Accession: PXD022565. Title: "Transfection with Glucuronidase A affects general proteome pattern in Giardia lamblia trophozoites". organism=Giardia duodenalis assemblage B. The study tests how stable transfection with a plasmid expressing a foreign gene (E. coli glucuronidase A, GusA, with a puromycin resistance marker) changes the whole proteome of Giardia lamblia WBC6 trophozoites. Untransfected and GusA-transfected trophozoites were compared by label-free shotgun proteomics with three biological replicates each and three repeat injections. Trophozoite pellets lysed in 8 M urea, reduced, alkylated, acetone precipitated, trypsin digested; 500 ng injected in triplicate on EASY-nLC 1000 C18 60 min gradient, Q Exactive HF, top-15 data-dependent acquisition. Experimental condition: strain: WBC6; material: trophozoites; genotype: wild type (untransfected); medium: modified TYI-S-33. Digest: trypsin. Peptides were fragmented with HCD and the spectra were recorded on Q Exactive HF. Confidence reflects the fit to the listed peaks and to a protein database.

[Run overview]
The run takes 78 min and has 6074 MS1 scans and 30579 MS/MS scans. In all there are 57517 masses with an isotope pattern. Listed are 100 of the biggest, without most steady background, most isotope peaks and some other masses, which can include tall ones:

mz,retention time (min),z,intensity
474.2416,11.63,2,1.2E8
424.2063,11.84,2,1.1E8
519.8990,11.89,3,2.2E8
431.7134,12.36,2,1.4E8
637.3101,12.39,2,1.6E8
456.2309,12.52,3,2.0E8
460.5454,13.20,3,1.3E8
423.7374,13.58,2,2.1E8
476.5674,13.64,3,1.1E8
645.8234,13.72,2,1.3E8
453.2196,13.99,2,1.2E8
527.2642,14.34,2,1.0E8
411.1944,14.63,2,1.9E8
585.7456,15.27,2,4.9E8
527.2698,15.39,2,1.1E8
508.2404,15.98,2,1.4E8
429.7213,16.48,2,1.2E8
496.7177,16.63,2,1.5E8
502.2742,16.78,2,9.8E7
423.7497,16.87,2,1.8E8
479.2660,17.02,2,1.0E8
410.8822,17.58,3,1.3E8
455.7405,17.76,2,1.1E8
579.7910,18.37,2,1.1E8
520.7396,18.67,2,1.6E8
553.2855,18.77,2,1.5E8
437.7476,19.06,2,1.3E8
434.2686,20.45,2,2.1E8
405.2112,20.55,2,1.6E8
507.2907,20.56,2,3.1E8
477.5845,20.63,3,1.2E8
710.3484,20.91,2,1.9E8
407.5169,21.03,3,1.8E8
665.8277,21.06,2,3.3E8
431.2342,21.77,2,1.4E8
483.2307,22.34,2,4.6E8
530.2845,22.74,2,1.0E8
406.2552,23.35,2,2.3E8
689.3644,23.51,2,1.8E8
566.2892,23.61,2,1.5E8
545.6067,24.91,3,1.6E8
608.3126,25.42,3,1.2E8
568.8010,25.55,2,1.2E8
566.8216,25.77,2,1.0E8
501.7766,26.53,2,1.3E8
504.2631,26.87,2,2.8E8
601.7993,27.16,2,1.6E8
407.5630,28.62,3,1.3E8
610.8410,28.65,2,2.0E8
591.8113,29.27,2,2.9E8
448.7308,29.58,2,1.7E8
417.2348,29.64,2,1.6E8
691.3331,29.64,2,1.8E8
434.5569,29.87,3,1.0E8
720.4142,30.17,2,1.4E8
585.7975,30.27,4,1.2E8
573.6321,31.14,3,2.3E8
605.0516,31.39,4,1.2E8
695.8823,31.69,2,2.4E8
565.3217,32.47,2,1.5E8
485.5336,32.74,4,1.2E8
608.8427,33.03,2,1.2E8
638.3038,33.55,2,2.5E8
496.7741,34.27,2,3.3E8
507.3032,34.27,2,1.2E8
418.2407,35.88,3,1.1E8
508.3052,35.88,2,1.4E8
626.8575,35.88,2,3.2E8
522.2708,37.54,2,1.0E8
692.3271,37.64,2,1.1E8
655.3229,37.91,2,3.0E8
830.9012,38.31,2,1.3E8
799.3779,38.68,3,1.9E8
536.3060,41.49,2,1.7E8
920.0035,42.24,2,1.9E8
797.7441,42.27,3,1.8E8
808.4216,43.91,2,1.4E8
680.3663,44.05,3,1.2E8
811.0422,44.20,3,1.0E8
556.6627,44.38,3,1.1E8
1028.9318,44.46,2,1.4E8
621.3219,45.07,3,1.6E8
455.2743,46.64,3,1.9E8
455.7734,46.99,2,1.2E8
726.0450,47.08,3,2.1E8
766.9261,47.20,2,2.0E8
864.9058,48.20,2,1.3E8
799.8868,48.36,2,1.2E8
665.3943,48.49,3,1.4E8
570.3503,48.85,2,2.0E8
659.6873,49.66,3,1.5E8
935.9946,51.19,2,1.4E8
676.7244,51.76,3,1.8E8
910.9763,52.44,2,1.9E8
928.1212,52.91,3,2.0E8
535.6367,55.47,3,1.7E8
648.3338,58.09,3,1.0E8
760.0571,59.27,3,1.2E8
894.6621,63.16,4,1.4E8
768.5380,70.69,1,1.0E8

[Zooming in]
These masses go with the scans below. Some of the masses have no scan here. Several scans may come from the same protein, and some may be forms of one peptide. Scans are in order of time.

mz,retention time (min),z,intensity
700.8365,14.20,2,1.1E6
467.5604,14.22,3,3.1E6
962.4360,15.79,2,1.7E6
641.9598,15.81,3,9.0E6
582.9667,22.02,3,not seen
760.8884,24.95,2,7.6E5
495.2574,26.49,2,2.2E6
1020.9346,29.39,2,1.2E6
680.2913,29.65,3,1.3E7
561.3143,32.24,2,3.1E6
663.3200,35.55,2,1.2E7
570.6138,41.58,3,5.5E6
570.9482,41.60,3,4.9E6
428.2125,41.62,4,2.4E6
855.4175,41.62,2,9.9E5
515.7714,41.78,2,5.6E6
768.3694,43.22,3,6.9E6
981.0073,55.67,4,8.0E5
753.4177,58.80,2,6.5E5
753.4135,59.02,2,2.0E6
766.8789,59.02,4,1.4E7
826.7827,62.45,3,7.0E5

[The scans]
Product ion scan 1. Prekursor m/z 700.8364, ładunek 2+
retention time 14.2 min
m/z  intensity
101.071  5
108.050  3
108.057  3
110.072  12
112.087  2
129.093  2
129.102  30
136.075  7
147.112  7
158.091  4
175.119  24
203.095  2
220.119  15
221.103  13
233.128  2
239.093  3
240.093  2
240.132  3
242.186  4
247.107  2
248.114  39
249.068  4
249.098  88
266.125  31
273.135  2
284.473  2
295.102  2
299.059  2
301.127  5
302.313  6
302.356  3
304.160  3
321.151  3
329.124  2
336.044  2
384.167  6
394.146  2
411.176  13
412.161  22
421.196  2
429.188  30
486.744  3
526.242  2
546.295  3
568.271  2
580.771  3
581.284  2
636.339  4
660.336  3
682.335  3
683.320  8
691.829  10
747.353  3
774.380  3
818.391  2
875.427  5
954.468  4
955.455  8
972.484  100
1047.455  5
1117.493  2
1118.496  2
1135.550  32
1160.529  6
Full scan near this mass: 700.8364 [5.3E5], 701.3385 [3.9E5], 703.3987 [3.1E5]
Peak assignments: 175.119 -> y1; 546.295 -> y5; 660.336 -> y6; 774.380 -> y7; 875.427 -> y8; 972.484 -> y9; 486.744 -> y9(2+); 1135.550 -> y10; 568.271 -> y10(2+); 266.125 -> b2; 429.188 -> b3; 526.242 -> b4; 158.091 -> y1-NH3; 954.468 -> y9-H2O; 955.455 -> y9-NH3; 248.114 -> b2-H2O; 249.098 -> b2-NH3; 411.176 -> b3-H2O; 412.161 -> b3-NH3; 101.071 -> a1; 691.829 -> prec-H2O(2+); 273.135 -> HY-CO internal; 301.127 -> HY internal; 110.072 -> Imm-H; 112.087 -> Imm-R-NH3; 136.075 -> Imm-Y
Top hit: QHYPTNNGSNIR [99%]

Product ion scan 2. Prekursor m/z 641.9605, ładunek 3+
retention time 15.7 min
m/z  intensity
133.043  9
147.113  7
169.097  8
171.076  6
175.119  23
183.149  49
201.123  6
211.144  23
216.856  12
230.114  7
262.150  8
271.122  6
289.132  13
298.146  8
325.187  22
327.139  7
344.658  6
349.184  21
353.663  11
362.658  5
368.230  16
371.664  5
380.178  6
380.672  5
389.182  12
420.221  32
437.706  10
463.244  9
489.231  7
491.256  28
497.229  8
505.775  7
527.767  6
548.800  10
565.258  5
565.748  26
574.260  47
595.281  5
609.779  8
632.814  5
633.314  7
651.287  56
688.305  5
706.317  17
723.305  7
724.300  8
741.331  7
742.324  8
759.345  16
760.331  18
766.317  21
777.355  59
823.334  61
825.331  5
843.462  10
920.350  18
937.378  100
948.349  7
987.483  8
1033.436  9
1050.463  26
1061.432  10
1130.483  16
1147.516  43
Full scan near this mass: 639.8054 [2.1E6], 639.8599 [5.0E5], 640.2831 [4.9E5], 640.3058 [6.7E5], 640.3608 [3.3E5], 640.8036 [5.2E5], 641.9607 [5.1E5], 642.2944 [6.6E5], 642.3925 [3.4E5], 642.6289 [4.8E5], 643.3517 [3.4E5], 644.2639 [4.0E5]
Peak assignments: 175.119 -> y1; 262.150 -> y2; 349.184 -> y3; 420.221 -> y4; 491.256 -> y5; 651.287 -> y6; 766.317 -> y7; 823.334 -> y8; 937.378 -> y9; 1050.463 -> y10; 1147.516 -> y11; 574.260 -> y11(2+); 609.779 -> y12(2+); 289.132 -> b2; 706.317 -> b6; 353.663 -> b6(2+); 777.355 -> b7; 389.182 -> b7(2+); 437.706 -> b8(2+); 987.483 -> b9; 920.350 -> y9-NH3; 1033.436 -> y10-NH3; 1130.483 -> y11-NH3; 565.258 -> y11-H2O(2+); 565.748 -> y11-NH3(2+); 271.122 -> b2-H2O; 688.305 -> b6-H2O; 344.658 -> b6-H2O(2+); 759.345 -> b7-H2O; 760.331 -> b7-NH3; 380.178 -> b7-H2O(2+); 380.672 -> b7-NH3(2+); 133.043 -> a1; 169.097 -> AP internal; 183.149 -> PL-CO internal; 211.144 -> PL internal; 230.114 -> TQ internal; 325.187 -> PLN internal
Top hit: C(+57.02)KTSTQAPLNGDC(+57.02)AASSR [99%]

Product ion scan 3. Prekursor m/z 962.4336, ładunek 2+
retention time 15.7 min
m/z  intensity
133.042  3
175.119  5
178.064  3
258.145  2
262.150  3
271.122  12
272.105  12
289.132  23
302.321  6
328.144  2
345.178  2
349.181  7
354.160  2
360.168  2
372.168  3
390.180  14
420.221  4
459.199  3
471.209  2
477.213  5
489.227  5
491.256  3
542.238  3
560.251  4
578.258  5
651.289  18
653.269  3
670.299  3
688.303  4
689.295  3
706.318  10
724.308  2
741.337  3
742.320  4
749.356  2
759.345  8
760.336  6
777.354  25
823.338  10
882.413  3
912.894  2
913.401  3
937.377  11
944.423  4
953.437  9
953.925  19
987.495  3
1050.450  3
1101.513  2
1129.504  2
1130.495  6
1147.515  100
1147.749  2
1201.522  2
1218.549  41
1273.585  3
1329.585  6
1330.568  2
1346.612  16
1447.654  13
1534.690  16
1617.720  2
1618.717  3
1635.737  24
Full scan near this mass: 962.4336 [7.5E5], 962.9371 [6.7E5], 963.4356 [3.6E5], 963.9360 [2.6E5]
The same neutral mass as scan 2, at another charge and at about the same time. The peaks in common include that scan's y3, y4, y5, y6, y8, y9, y10 and y11.
Peak assignments: 175.119 -> y1; 262.150 -> y2; 349.181 -> y3; 420.221 -> y4; 491.256 -> y5; 651.289 -> y6; 823.338 -> y8; 937.377 -> y9; 1050.450 -> y10; 1147.515 -> y11; 1218.549 -> y12; 1346.612 -> y13; 1447.654 -> y14; 1534.690 -> y15; 1635.737 -> y16; 882.413 -> y17(2+); 289.132 -> b2; 390.180 -> b3; 477.213 -> b4; 578.258 -> b5; 706.318 -> b6; 777.354 -> b7; 987.495 -> b9; 1273.585 -> b12; 1129.504 -> y11-H2O; 1130.495 -> y11-NH3; 1201.522 -> y12-NH3; 1329.585 -> y13-NH3; 1617.720 -> y16-H2O; 1618.717 -> y16-NH3; 271.122 -> b2-H2O; 272.105 -> b2-NH3; 372.168 -> b3-H2O; 459.199 -> b4-H2O; 560.251 -> b5-H2O; 688.303 -> b6-H2O; 689.295 -> b6-NH3; 759.345 -> b7-H2O; 760.336 -> b7-NH3; 133.042 -> a1; 749.356 -> a7; 953.437 -> prec-H2O(2+); 953.925 -> prec-NH3(2+)
Top hit: C(+57.02)KTSTQAPLNGDC(+57.02)AASSR [99%]

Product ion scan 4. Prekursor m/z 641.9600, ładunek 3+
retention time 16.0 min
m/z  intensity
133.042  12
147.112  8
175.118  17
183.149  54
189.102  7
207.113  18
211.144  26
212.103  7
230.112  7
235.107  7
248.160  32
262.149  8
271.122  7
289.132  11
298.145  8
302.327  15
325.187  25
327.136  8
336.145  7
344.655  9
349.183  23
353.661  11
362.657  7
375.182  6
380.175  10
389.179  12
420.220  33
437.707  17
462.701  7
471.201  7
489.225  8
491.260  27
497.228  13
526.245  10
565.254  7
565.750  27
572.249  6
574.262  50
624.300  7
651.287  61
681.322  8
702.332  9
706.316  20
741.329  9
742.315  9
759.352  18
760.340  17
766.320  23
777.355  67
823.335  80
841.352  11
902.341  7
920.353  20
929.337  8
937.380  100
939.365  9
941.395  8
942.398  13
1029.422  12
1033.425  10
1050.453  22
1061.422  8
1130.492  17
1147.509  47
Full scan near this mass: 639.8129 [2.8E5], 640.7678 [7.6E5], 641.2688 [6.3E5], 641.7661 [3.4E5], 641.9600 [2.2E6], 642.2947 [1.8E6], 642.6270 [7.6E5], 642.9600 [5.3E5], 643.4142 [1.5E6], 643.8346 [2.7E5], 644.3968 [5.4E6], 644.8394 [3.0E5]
The same precursor as scan 2 and at about the same time. Shared peaks include scan 2's y5, y6, y7, y8, y9, y10, y11 and y11(2+).
Peak assignments: 175.118 -> y1; 262.149 -> y2; 349.183 -> y3; 420.220 -> y4; 491.260 -> y5; 651.287 -> y6; 766.320 -> y7; 823.335 -> y8; 937.380 -> y9; 1050.453 -> y10; 1147.509 -> y11; 574.262 -> y11(2+); 289.132 -> b2; 706.316 -> b6; 353.661 -> b6(2+); 777.355 -> b7; 389.179 -> b7(2+); 437.707 -> b8(2+); 920.353 -> y9-NH3; 1033.425 -> y10-NH3; 1130.492 -> y11-NH3; 565.254 -> y11-H2O(2+); 565.750 -> y11-NH3(2+); 271.122 -> b2-H2O; 344.655 -> b6-H2O(2+); 759.352 -> b7-H2O; 380.175 -> b7-H2O(2+); 133.042 -> a1; 183.149 -> PL-CO internal; 211.144 -> PL internal; 212.103 -> TQ-H2O internal; 230.112 -> TQ internal; 325.187 -> PLN internal
Top hit: C(+57.02)KTSTQAPLNGDC(+57.02)AASSR [99%]

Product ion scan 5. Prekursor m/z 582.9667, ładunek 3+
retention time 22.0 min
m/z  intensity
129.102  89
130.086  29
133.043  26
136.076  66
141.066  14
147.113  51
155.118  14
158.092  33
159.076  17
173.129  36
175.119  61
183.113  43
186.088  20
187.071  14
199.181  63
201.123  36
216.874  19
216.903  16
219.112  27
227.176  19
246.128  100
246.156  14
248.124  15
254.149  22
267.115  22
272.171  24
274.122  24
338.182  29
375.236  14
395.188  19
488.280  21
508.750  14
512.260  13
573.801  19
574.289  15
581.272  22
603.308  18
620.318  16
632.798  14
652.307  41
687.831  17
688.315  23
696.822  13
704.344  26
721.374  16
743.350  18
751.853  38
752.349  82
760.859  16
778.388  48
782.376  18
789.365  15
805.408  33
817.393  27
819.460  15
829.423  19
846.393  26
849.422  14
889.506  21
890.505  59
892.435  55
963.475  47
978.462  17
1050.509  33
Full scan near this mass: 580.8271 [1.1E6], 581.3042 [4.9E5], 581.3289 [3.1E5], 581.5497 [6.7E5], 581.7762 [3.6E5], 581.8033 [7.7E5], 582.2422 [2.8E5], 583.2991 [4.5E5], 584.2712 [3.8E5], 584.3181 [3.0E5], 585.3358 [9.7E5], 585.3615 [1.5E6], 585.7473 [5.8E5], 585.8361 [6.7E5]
Peak assignments: 175.119 -> y1; 375.236 -> y3; 620.318 -> y5; 721.374 -> y6; 778.388 -> y7; 632.798 -> y11(2+); 696.822 -> y12(2+); 760.859 -> y13(2+); 817.393 -> y14(2+); 227.176 -> b2; 158.092 -> y1-NH3; 704.344 -> y6-NH3; 687.831 -> y12-H2O(2+); 688.315 -> y12-NH3(2+); 751.853 -> y13-H2O(2+); 752.349 -> y13-NH3(2+); 199.181 -> a2
Top hit: ILQQNEDKGTNMSLR [99%]

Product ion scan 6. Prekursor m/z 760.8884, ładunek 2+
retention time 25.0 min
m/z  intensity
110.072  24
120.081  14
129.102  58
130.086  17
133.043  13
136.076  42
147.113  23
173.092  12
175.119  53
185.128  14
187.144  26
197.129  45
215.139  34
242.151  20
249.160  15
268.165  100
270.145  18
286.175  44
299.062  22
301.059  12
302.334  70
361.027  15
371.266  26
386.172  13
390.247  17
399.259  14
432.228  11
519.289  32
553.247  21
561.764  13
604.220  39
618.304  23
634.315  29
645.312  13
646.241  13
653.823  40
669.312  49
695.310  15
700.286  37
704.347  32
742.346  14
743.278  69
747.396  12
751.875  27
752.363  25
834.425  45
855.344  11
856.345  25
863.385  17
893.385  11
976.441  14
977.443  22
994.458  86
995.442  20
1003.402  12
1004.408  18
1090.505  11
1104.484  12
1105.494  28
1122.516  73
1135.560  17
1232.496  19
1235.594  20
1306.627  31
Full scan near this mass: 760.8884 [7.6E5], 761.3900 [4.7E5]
Peak assignments: 147.113 -> y1; 390.247 -> y3; 519.289 -> y4; 634.315 -> y5; 747.396 -> y6; 834.425 -> y7; 994.458 -> y8; 1122.516 -> y9; 561.764 -> y9(2+); 1235.594 -> y10; 618.304 -> y10(2+); 1306.627 -> y11; 653.823 -> y11(2+); 704.347 -> y12(2+); 215.139 -> b2; 286.175 -> b3; 399.259 -> b4; 129.102 -> y1-H2O; 130.086 -> y1-NH3; 976.441 -> y8-H2O; 977.443 -> y8-NH3; 1105.494 -> y9-NH3; 553.247 -> y9-NH3(2+); 645.312 -> y11-NH3(2+); 197.129 -> b2-H2O; 268.165 -> b3-H2O; 187.144 -> a2; 371.266 -> a4; 751.875 -> prec-H2O(2+); 173.092 -> TA internal; 185.128 -> AL internal; 242.151 -> LQ internal; 133.043 -> Imm-C(cam)
Top hit: ITALQC(+57.02)SLDESRK [99%]

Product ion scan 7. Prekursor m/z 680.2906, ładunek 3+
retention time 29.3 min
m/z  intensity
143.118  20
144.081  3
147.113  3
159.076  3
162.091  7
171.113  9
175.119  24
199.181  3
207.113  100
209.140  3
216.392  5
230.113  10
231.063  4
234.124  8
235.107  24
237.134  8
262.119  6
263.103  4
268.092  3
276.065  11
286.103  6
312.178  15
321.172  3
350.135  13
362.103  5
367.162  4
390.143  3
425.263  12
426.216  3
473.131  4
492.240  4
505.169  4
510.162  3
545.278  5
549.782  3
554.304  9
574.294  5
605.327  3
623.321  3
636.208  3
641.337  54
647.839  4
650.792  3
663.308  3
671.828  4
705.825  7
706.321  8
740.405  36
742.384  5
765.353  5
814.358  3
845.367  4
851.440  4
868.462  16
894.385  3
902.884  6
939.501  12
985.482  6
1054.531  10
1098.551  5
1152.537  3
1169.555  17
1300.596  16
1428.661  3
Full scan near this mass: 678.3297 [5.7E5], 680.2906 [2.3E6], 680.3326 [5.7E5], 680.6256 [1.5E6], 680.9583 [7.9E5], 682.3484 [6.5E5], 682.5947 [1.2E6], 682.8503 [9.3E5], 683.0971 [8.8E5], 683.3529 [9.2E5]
Peak assignments: 175.119 -> y1; 312.178 -> y2; 425.263 -> y3; 554.304 -> y4; 641.337 -> y5; 321.172 -> y5(2+); 740.405 -> y6; 868.462 -> y7; 939.501 -> y8; 1054.531 -> y9; 1169.555 -> y10; 1300.596 -> y11; 1428.661 -> y12; 765.353 -> y13(2+); 845.367 -> y14(2+); 902.884 -> y15(2+); 235.107 -> b2; 350.135 -> b3; 510.162 -> b4; 623.321 -> y5-H2O; 851.440 -> y7-NH3; 1152.537 -> y10-NH3; 705.825 -> y12-H2O(2+); 706.321 -> y12-NH3(2+); 207.113 -> a2; 230.113 -> TQ internal; 231.063 -> DD internal; 263.103 -> FD internal; 276.065 -> DC(+57.02) internal; 362.103 -> MDD internal; 390.143 -> C(+57.02)TQ internal; 505.169 -> DC(+57.02)TQ internal
Top hit: SFDC(+57.02)TQMDDAQVSEIHR [99%]

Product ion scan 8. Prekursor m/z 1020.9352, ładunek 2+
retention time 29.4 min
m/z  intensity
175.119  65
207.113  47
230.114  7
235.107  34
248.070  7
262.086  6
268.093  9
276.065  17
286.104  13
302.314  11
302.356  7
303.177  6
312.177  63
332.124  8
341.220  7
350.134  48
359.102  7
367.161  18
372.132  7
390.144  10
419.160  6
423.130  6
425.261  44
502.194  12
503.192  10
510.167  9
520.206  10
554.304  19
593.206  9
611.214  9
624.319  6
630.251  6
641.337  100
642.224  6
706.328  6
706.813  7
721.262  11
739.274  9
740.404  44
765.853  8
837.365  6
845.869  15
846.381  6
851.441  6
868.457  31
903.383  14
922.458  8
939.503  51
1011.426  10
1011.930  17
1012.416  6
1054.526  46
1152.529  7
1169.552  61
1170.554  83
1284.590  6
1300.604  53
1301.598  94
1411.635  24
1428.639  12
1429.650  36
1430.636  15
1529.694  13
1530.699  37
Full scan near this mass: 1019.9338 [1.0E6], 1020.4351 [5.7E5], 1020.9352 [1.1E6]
Peak assignments: 175.119 -> y1; 312.177 -> y2; 425.261 -> y3; 554.304 -> y4; 641.337 -> y5; 740.404 -> y6; 868.457 -> y7; 939.503 -> y8; 1054.526 -> y9; 1169.552 -> y10; 1300.604 -> y11; 1428.639 -> y12; 1529.694 -> y13; 235.107 -> b2; 350.134 -> b3; 510.167 -> b4; 611.214 -> b5; 739.274 -> b6; 851.441 -> y7-NH3; 1152.529 -> y10-NH3; 1411.635 -> y12-NH3; 332.124 -> b3-H2O; 593.206 -> b5-H2O; 721.262 -> b6-H2O; 207.113 -> a2; 1011.426 -> prec-NH3(2+); 230.114 -> TQ internal; 248.070 -> DC(+57.02)-CO internal; 262.086 -> C(+57.02)T internal; 276.065 -> DC(+57.02) internal; 372.132 -> C(+57.02)TQ-H2O internal; 390.144 -> C(+57.02)TQ internal; 423.130 -> FDC(+57.02) internal; 1011.930 -> prec-NH3(2+) 13C; 1170.554 -> y10 13C; 1301.598 -> y11 13C; 1429.650 -> y12 13C; 1530.699 -> y13 13C
Top hit: SFDC(+57.02)TQMDDAQVSEIHR selected as M+2 [99%]

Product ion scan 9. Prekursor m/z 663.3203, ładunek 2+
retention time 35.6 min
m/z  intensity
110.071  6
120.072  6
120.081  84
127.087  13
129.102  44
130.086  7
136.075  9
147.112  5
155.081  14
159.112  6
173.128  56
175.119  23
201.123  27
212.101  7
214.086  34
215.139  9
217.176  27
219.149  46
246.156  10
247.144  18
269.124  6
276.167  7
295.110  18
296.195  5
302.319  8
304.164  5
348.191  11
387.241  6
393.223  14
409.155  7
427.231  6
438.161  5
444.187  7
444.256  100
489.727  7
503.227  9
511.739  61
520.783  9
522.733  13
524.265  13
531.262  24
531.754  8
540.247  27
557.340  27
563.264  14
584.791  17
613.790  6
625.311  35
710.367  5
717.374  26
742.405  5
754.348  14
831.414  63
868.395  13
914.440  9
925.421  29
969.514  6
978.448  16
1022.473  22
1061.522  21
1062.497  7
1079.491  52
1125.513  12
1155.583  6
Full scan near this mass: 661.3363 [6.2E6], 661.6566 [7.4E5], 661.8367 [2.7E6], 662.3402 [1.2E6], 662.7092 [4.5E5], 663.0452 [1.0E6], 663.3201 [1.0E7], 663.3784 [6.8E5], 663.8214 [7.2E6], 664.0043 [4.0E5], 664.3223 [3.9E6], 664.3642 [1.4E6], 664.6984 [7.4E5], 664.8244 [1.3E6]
Peak assignments: 175.119 -> y1; 246.156 -> y2; 393.223 -> y3; 524.265 -> y4; 625.311 -> y5; 754.348 -> y6; 868.395 -> y7; 925.421 -> y8; 1022.473 -> y9; 511.739 -> y9(2+); 1079.491 -> y10; 540.247 -> y10(2+); 613.790 -> y11(2+); 247.144 -> b2; 304.164 -> b3; 503.227 -> y9-NH3(2+); 219.149 -> a2; 276.167 -> a3; 212.101 -> GPG internal; 269.124 -> PGN internal; 120.081 -> Imm-F
Top hit: VFGPGNETMFAR [99%]
Source protein: Uncharacterized protein (QR46_0491, A0A132NZK3)
Probably co-isolated: SIFM(+15.99)NC(+57.02)LPATR, charge 2, m/z 663.32; its peaks: 201.123 -> b2; 348.191 -> b3; 444.256 -> y4; 557.340 -> y5; 717.374 -> y6; 831.414 -> y7; 978.448 -> y8; 1125.513 -> y9

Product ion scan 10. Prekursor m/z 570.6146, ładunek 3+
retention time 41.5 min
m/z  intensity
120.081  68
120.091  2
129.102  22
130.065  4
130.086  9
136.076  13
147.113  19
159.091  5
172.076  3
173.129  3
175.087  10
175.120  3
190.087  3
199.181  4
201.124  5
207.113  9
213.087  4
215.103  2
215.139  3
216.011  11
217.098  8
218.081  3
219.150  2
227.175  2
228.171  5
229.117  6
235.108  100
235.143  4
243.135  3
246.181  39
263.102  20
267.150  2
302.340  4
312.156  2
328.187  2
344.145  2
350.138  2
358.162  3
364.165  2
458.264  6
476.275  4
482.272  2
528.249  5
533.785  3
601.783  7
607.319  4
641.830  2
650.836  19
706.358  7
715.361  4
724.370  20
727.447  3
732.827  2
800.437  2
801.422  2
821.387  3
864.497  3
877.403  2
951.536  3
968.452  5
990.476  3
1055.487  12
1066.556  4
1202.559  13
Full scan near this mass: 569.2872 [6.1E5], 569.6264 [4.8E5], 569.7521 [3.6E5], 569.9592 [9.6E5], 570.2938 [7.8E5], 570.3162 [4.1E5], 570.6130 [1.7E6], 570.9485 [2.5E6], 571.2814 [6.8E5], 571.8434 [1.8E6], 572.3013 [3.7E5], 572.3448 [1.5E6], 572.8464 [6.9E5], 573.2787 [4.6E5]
Peak assignments: 147.113 -> y1; 246.181 -> y2; 458.264 -> y4; 727.447 -> y6; 864.497 -> y7; 951.536 -> y8; 476.275 -> y8(2+); 1066.556 -> y9; 533.785 -> y9(2+); 607.319 -> y10(2+); 650.836 -> y11(2+); 724.370 -> y12(2+); 263.102 -> b2; 732.827 -> b12(2+); 129.102 -> y1-H2O; 130.086 -> y1-NH3; 228.171 -> y2-H2O; 641.830 -> y11-H2O(2+); 715.361 -> y12-H2O(2+); 235.108 -> a2; 213.087 -> PD internal; 215.103 -> DV internal; 312.156 -> PDV internal; 482.272 -> RLPD internal; 120.081 -> Imm-F
Top hit: DFFSFDSHRLPDVK [99%]
Source protein: Uncharacterized protein (QR46_0491, A0A132NZK3)

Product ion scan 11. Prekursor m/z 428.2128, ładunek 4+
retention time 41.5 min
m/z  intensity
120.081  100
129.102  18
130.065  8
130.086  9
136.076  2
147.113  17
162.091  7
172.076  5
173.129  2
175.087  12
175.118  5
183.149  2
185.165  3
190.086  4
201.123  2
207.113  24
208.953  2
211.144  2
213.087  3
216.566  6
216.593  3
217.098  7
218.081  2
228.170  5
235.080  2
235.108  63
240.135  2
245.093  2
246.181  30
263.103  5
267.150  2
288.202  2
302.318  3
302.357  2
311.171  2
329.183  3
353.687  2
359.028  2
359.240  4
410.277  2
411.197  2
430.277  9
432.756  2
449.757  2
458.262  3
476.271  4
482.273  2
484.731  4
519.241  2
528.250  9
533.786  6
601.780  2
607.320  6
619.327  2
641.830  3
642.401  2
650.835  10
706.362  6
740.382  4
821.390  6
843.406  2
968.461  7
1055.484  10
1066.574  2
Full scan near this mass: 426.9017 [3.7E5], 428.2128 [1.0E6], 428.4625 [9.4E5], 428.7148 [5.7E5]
Same neutral mass as scan 10, in a different charge state and at about the same time. The peaks in common include that scan's y1, y2, y4, y8(2+), y9, y9(2+), y10(2+) and y11(2+).
Peak assignments: 147.113 -> y1; 246.181 -> y2; 458.262 -> y4; 432.756 -> y7(2+); 476.271 -> y8(2+); 1066.574 -> y9; 533.786 -> y9(2+); 607.320 -> y10(2+); 650.835 -> y11(2+); 263.103 -> b2; 129.102 -> y1-H2O; 130.086 -> y1-NH3; 228.170 -> y2-H2O; 641.830 -> y11-H2O(2+); 245.093 -> b2-H2O; 235.108 -> a2; 183.149 -> LP-CO internal; 211.144 -> LP internal; 213.087 -> PD internal; 482.273 -> RLPD internal; 120.081 -> Imm-F
Top hit: DFFSFDSHRLPDVK [99%]
Source protein: Uncharacterized protein (QR46_0491, A0A132NZK3)

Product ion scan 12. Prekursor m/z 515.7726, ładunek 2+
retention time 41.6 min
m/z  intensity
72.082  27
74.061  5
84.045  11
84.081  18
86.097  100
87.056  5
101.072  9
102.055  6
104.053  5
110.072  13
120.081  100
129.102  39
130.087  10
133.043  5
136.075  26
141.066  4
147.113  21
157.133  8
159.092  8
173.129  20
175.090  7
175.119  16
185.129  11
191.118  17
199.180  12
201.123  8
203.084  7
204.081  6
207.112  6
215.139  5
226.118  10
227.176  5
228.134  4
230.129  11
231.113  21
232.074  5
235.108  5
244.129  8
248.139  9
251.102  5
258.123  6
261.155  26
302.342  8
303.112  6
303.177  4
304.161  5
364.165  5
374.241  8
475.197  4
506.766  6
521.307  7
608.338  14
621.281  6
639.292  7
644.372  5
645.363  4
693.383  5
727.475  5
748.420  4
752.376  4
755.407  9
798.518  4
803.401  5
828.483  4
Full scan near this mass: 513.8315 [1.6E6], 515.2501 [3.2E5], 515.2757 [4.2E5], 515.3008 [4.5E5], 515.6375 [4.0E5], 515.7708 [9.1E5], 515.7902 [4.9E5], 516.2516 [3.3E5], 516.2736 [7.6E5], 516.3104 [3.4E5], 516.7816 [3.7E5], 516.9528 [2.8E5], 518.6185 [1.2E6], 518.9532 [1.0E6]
Peak assignments: 147.113 -> y1; 261.155 -> y2; 374.241 -> y3; 521.307 -> y4; 608.338 -> y5; 755.407 -> y6; 129.102 -> y1-H2O; 130.087 -> y1-NH3; 244.129 -> y2-NH3; 258.123 -> b2-H2O; 639.292 -> b5-H2O; 752.376 -> b6-H2O; 101.072 -> a1; 248.139 -> a2; 506.766 -> prec-H2O(2+); 207.112 -> FS-CO internal; 228.134 -> IN internal; 235.108 -> FS internal; 84.045 -> Imm-Q-NH3; 84.081 -> Imm-K-NH3; 86.097 -> Imm-L/I; 87.056 -> Imm-N; 120.081 -> Imm-F
Top hit: QFFSFINK [99%]

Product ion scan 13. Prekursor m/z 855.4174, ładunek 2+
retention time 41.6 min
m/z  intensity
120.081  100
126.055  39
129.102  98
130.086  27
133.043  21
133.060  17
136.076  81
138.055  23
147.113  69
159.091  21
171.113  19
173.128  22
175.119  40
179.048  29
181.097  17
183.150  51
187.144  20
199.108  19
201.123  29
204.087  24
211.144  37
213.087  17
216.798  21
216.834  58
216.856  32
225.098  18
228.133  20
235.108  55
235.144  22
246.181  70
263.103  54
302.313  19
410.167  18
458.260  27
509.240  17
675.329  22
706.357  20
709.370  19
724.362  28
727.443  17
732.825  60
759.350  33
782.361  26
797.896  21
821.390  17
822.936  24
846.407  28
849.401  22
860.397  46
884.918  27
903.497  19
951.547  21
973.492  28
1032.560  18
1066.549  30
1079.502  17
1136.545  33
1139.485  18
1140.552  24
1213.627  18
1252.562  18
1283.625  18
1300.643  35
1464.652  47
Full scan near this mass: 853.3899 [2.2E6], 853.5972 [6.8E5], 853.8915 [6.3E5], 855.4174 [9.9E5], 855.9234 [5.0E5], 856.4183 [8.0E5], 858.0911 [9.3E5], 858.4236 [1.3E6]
The same neutral mass as scan 10, at another charge and at about the same time. Shared peaks include scan 10's b12(2+), y1, y2, y4, y6, y8, y9 and y12(2+).
Peak assignments: 147.113 -> y1; 246.181 -> y2; 458.260 -> y4; 727.443 -> y6; 951.547 -> y8; 1066.549 -> y9; 1213.627 -> y10; 1300.643 -> y11; 724.362 -> y12(2+); 797.896 -> y13(2+); 263.103 -> b2; 410.167 -> b3; 1139.485 -> b9; 1252.562 -> b10; 675.329 -> b11(2+); 1464.652 -> b12; 732.825 -> b12(2+); 782.361 -> b13(2+); 129.102 -> y1-H2O; 130.086 -> y1-NH3; 1283.625 -> y11-NH3; 235.108 -> a2; 846.407 -> prec-H2O(2+); 183.150 -> LP-CO internal; 211.144 -> LP internal; 213.087 -> PD internal; 225.098 -> SH internal; 120.081 -> Imm-F
Top hit: DFFSFDSHRLPDVK [99%]
Source protein: Uncharacterized protein (QR46_0491, A0A132NZK3)

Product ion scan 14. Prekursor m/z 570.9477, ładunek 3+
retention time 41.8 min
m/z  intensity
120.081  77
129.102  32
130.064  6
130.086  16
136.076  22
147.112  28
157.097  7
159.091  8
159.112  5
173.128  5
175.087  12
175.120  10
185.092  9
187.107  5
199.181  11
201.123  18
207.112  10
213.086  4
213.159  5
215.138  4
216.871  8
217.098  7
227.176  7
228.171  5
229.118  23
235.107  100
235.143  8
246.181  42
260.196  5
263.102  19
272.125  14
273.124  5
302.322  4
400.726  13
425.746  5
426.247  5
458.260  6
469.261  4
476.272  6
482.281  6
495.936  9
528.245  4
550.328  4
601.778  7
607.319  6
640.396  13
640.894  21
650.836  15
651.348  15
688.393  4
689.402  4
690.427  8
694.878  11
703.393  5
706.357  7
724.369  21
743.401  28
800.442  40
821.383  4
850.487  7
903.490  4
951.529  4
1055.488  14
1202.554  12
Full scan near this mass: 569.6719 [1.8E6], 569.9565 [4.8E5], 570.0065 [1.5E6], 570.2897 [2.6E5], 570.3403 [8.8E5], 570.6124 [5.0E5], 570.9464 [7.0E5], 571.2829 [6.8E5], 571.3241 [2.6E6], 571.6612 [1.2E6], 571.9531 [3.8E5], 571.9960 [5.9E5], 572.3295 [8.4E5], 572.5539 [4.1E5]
Peak assignments: 147.112 -> y1; 246.181 -> y2; 458.260 -> y4; 951.529 -> y8; 476.272 -> y8(2+); 607.319 -> y10(2+); 650.836 -> y11(2+); 724.369 -> y12(2+); 263.102 -> b2; 129.102 -> y1-H2O; 130.086 -> y1-NH3; 228.171 -> y2-H2O; 235.107 -> a2; 185.092 -> PD-CO internal; 213.086 -> PD internal; 120.081 -> Imm-F
Top hit: DFFSFDSHRLPDVK selected as M+1 [99%]
Source protein: Uncharacterized protein (QR46_0491, A0A132NZK3)

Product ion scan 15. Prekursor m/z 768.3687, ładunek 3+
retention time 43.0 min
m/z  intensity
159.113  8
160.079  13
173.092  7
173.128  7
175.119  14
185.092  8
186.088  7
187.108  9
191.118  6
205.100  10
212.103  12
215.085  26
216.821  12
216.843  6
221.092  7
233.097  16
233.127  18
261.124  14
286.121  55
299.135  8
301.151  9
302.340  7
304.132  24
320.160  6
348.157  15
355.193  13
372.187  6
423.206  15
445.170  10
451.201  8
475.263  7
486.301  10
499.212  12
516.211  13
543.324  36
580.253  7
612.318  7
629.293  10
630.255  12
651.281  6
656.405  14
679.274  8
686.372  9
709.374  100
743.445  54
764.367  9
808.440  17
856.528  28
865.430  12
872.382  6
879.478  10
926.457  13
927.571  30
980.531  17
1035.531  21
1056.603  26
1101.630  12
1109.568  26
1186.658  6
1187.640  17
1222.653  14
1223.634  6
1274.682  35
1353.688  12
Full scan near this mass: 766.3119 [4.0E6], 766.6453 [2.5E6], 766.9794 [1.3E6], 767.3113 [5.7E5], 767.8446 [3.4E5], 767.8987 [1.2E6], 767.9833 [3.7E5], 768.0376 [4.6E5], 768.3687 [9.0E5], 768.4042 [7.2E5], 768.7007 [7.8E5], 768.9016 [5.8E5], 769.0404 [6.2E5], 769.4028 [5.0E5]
Peak assignments: 175.119 -> y1; 475.263 -> y4; 612.318 -> y5; 709.374 -> y6; 355.193 -> y6(2+); 808.440 -> y7; 879.478 -> y8; 980.531 -> y9; 1109.568 -> y10; 1222.653 -> y11; 1353.688 -> y12; 926.457 -> y17(2+); 233.097 -> b2; 304.132 -> b3; 451.201 -> b4; 215.085 -> b2-H2O; 286.121 -> b3-H2O; 205.100 -> a2; 423.206 -> a4; 299.135 -> PNS internal; 301.151 -> ATQ internal; 320.160 -> TAF internal; 499.212 -> PNSAE internal; 630.255 -> PNSAEM internal
Top hit: MTAFPNSAEMIETAVPHATQR selected as M+1 [90%]
Probably co-isolated: YPSMEAISIGPTIR, charge 2, m/z 767.90; its peaks: 261.124 -> b2; 348.157 -> b3; 486.301 -> y4; 543.324 -> y5; 656.405 -> y6; 679.274 -> b6; 743.445 -> y7; 856.528 -> y8; 1056.603 -> y10; 1187.640 -> y11; 1274.682 -> y12

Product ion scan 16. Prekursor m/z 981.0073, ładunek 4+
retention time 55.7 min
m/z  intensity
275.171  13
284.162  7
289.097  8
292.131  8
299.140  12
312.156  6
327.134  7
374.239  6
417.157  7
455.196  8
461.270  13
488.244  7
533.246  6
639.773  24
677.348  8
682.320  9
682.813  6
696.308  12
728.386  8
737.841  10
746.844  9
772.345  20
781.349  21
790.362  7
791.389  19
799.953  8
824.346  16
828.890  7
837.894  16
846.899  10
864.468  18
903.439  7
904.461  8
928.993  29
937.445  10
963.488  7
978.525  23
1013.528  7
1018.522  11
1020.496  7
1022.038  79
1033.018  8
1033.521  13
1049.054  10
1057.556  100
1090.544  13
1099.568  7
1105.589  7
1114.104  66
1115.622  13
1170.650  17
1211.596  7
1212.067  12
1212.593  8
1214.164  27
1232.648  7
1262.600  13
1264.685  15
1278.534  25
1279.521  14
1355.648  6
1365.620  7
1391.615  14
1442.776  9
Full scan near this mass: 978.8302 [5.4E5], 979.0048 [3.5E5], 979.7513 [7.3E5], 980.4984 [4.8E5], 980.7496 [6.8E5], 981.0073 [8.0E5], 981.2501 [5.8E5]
Peak assignments: nothing assigned
Top hit: no reliable match

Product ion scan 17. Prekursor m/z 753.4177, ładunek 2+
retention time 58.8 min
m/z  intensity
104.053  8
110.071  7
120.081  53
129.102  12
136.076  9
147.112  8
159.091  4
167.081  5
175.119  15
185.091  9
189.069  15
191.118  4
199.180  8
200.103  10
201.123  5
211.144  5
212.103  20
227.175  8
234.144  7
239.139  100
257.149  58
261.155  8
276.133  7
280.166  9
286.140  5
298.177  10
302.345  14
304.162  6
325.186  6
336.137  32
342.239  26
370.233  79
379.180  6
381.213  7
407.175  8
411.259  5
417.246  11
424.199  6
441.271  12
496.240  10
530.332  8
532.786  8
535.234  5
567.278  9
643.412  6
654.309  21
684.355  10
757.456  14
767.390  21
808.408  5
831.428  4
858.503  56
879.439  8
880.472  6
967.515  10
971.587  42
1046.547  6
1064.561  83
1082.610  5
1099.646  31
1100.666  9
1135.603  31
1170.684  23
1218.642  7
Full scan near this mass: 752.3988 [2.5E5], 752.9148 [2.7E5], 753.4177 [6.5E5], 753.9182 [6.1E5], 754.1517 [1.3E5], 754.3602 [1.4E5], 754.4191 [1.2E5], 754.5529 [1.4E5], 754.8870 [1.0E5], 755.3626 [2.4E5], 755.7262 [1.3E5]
Peak assignments: 175.119 -> y1; 304.162 -> y2; 417.246 -> y3; 530.332 -> y4; 643.412 -> y5; 757.456 -> y6; 858.503 -> y7; 971.587 -> y8; 1099.646 -> y9; 1170.684 -> y10; 189.069 -> b2; 336.137 -> b3; 407.175 -> b4; 535.234 -> b5; 1082.610 -> y9-NH3; 379.180 -> a4; 276.133 -> GFA internal; 104.053 -> Imm-M; 120.081 -> Imm-F
Top hit: MGFAQITNLLLER [90%]

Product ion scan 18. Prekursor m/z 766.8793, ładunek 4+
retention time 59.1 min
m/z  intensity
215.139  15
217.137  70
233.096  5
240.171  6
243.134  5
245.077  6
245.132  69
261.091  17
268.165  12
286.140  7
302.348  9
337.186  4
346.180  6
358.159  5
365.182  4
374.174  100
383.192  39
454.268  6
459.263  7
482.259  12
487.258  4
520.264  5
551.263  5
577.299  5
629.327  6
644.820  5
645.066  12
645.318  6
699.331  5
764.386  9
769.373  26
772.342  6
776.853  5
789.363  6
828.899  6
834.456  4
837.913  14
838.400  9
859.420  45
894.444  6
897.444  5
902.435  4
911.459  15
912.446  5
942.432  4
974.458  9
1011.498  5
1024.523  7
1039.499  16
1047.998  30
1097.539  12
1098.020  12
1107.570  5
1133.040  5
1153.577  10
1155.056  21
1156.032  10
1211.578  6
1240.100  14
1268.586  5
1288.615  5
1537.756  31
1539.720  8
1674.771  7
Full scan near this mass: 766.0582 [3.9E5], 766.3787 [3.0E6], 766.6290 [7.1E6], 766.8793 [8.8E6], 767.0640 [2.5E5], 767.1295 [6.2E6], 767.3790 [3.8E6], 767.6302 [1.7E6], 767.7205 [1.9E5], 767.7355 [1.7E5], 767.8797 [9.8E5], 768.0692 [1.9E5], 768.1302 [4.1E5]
Peak assignments: 551.263 -> y4; 764.386 -> y6; 911.459 -> y7; 1024.523 -> y8; 1153.577 -> y9; 577.299 -> y9(2+); 1268.586 -> y10; 1537.756 -> y13; 769.373 -> y13(2+); 837.913 -> y14(2+); 894.444 -> y15(2+); 974.458 -> y16(2+); 1047.998 -> y17(2+); 1097.539 -> y18(2+); 1155.056 -> y19(2+); 245.132 -> b2; 374.174 -> b3; 487.258 -> b4; 828.899 -> y14-H2O(2+); 1039.499 -> y17-NH3(2+); 217.137 -> a2; 346.180 -> a3; 459.263 -> a4; 215.139 -> EI-CO internal; 233.096 -> ME-CO internal; 243.134 -> EI internal; 245.077 -> DE internal; 261.091 -> ME internal; 358.159 -> DEI internal
Top hit: LMEIP(+15.99)GVDVFC(+57.02)IHPTADEIFGRPC(+57.02)FK [90%]

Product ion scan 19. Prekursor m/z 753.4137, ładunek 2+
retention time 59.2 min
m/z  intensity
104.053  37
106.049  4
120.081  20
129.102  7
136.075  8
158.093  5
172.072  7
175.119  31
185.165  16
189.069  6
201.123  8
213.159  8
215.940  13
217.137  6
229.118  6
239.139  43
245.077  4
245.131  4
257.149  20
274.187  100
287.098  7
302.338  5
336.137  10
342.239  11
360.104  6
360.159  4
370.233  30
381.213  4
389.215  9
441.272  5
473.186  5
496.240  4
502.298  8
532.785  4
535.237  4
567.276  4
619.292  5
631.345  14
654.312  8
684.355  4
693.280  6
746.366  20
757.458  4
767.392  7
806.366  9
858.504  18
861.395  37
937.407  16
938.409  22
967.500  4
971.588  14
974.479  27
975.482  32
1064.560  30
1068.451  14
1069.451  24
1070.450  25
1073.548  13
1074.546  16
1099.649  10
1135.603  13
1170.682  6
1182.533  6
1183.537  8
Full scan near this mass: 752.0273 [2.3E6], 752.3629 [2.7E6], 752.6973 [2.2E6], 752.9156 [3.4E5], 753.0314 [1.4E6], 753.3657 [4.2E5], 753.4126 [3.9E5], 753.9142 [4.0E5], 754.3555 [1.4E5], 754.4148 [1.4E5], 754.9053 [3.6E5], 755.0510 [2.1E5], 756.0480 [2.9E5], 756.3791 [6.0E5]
Same precursor as scan 17 and at about the same time. The peaks in common include scan 17's b3, b5, y1, y6, y7, y8, y9 and y10.
Peak assignments: 175.119 -> y1; 757.458 -> y6; 858.504 -> y7; 971.588 -> y8; 1099.649 -> y9; 1170.682 -> y10; 189.069 -> b2; 336.137 -> b3; 535.237 -> b5; 158.093 -> y1-NH3; 104.053 -> Imm-M; 120.081 -> Imm-F
Top hit: MGFAQITNLLLER [99%]
Probably co-isolated: NGDYKDLMMIVLDDEIDVR, charge 3, m/z 752.03; its peaks: 172.072 -> b2; 274.187 -> y2; 287.098 -> b3; 389.215 -> y3; 502.298 -> y4; 631.345 -> y5; 693.280 -> b6; 746.366 -> y6; 806.366 -> b7; 861.395 -> y7; 937.407 -> b8; 974.479 -> y8; 1068.451 -> b9; 1073.548 -> y9

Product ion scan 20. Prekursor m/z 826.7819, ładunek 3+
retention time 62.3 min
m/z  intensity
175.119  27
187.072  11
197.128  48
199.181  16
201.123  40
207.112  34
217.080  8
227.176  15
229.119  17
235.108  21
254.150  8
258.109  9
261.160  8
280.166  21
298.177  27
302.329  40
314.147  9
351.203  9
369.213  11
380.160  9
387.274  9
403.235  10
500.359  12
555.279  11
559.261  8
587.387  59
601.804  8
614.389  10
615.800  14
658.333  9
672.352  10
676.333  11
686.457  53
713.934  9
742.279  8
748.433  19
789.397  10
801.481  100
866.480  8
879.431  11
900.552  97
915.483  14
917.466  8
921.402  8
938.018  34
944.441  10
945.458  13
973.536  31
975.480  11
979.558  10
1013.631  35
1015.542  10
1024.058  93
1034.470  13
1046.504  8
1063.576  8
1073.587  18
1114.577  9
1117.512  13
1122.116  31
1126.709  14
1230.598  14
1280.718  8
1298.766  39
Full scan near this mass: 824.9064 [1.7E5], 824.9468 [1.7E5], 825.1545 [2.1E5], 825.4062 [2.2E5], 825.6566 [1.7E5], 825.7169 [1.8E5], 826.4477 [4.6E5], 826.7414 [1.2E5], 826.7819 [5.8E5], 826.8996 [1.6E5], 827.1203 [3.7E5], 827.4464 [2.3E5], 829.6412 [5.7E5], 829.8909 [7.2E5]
Peak assignments: 175.119 -> y1; 387.274 -> y3; 500.359 -> y4; 587.387 -> y5; 686.457 -> y6; 801.481 -> y7; 900.552 -> y8; 1013.631 -> y9; 1126.709 -> y10; 1298.766 -> y12; 713.934 -> y13(2+); 938.018 -> y17(2+); 973.536 -> y18(2+); 1024.058 -> y19(2+); 1073.587 -> y20(2+); 1122.116 -> y21(2+); 235.108 -> b2; 789.397 -> b15(2+); 1015.542 -> y19-NH3(2+); 314.147 -> b3-H2O; 207.112 -> a2; 187.072 -> GE internal; 197.128 -> PV internal; 199.181 -> LL-CO internal; 201.123 -> VT internal; 227.176 -> LL internal; 229.119 -> DL internal; 258.109 -> AGE internal; 280.166 -> PVT-H2O internal; 298.177 -> PVT internal; 369.213 -> PVTA internal; 555.279 -> PVTAGE internal
Top hit: FSPVTAGEFDKGDLLVDVSLLVR selected as M+1 [99%]

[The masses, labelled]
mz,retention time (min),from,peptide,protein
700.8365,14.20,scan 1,QHYPTNNGSNIR,-
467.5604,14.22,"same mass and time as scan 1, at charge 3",QHYPTNNGSNIR,-
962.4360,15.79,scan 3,C(+57.02)KTSTQAPLNGDC(+57.02)AASSR,-
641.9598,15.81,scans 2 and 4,C(+57.02)KTSTQAPLNGDC(+57.02)AASSR,-
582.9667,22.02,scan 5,ILQQNEDKGTNMSLR,-
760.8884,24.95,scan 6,ITALQC(+57.02)SLDESRK,-
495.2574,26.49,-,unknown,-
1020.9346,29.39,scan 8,SFDC(+57.02)TQMDDAQVSEIHR selected as M+2,-
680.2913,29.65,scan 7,SFDC(+57.02)TQMDDAQVSEIHR,-
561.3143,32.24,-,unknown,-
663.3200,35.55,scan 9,VFGPGNETMFAR,Uncharacterized protein (A0A132NZK3)
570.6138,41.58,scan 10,DFFSFDSHRLPDVK,Uncharacterized protein (A0A132NZK3)
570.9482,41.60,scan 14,DFFSFDSHRLPDVK selected as M+1,Uncharacterized protein (A0A132NZK3)
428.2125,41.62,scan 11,DFFSFDSHRLPDVK,Uncharacterized protein (A0A132NZK3)
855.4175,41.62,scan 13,DFFSFDSHRLPDVK,Uncharacterized protein (A0A132NZK3)
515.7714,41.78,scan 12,QFFSFINK,-
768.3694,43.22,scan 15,MTAFPNSAEMIETAVPHATQR selected as M+1,-
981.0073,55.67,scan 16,unknown,-
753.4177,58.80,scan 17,MGFAQITNLLLER,-
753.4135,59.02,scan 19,MGFAQITNLLLER,-
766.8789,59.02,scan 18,LMEIP(+15.99)GVDVFC(+57.02)IHPTADEIFGRPC(+57.02)FK,-
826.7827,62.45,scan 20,FSPVTAGEFDKGDLLVDVSLLVR selected as M+1,-

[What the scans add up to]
- Scans 9, 10, 11, 13 and 14: 2 peptides of Uncharacterized protein (QR46_0491, A0A132NZK3). These scans cover residues 88-101 and 153-164 of its 324 residues.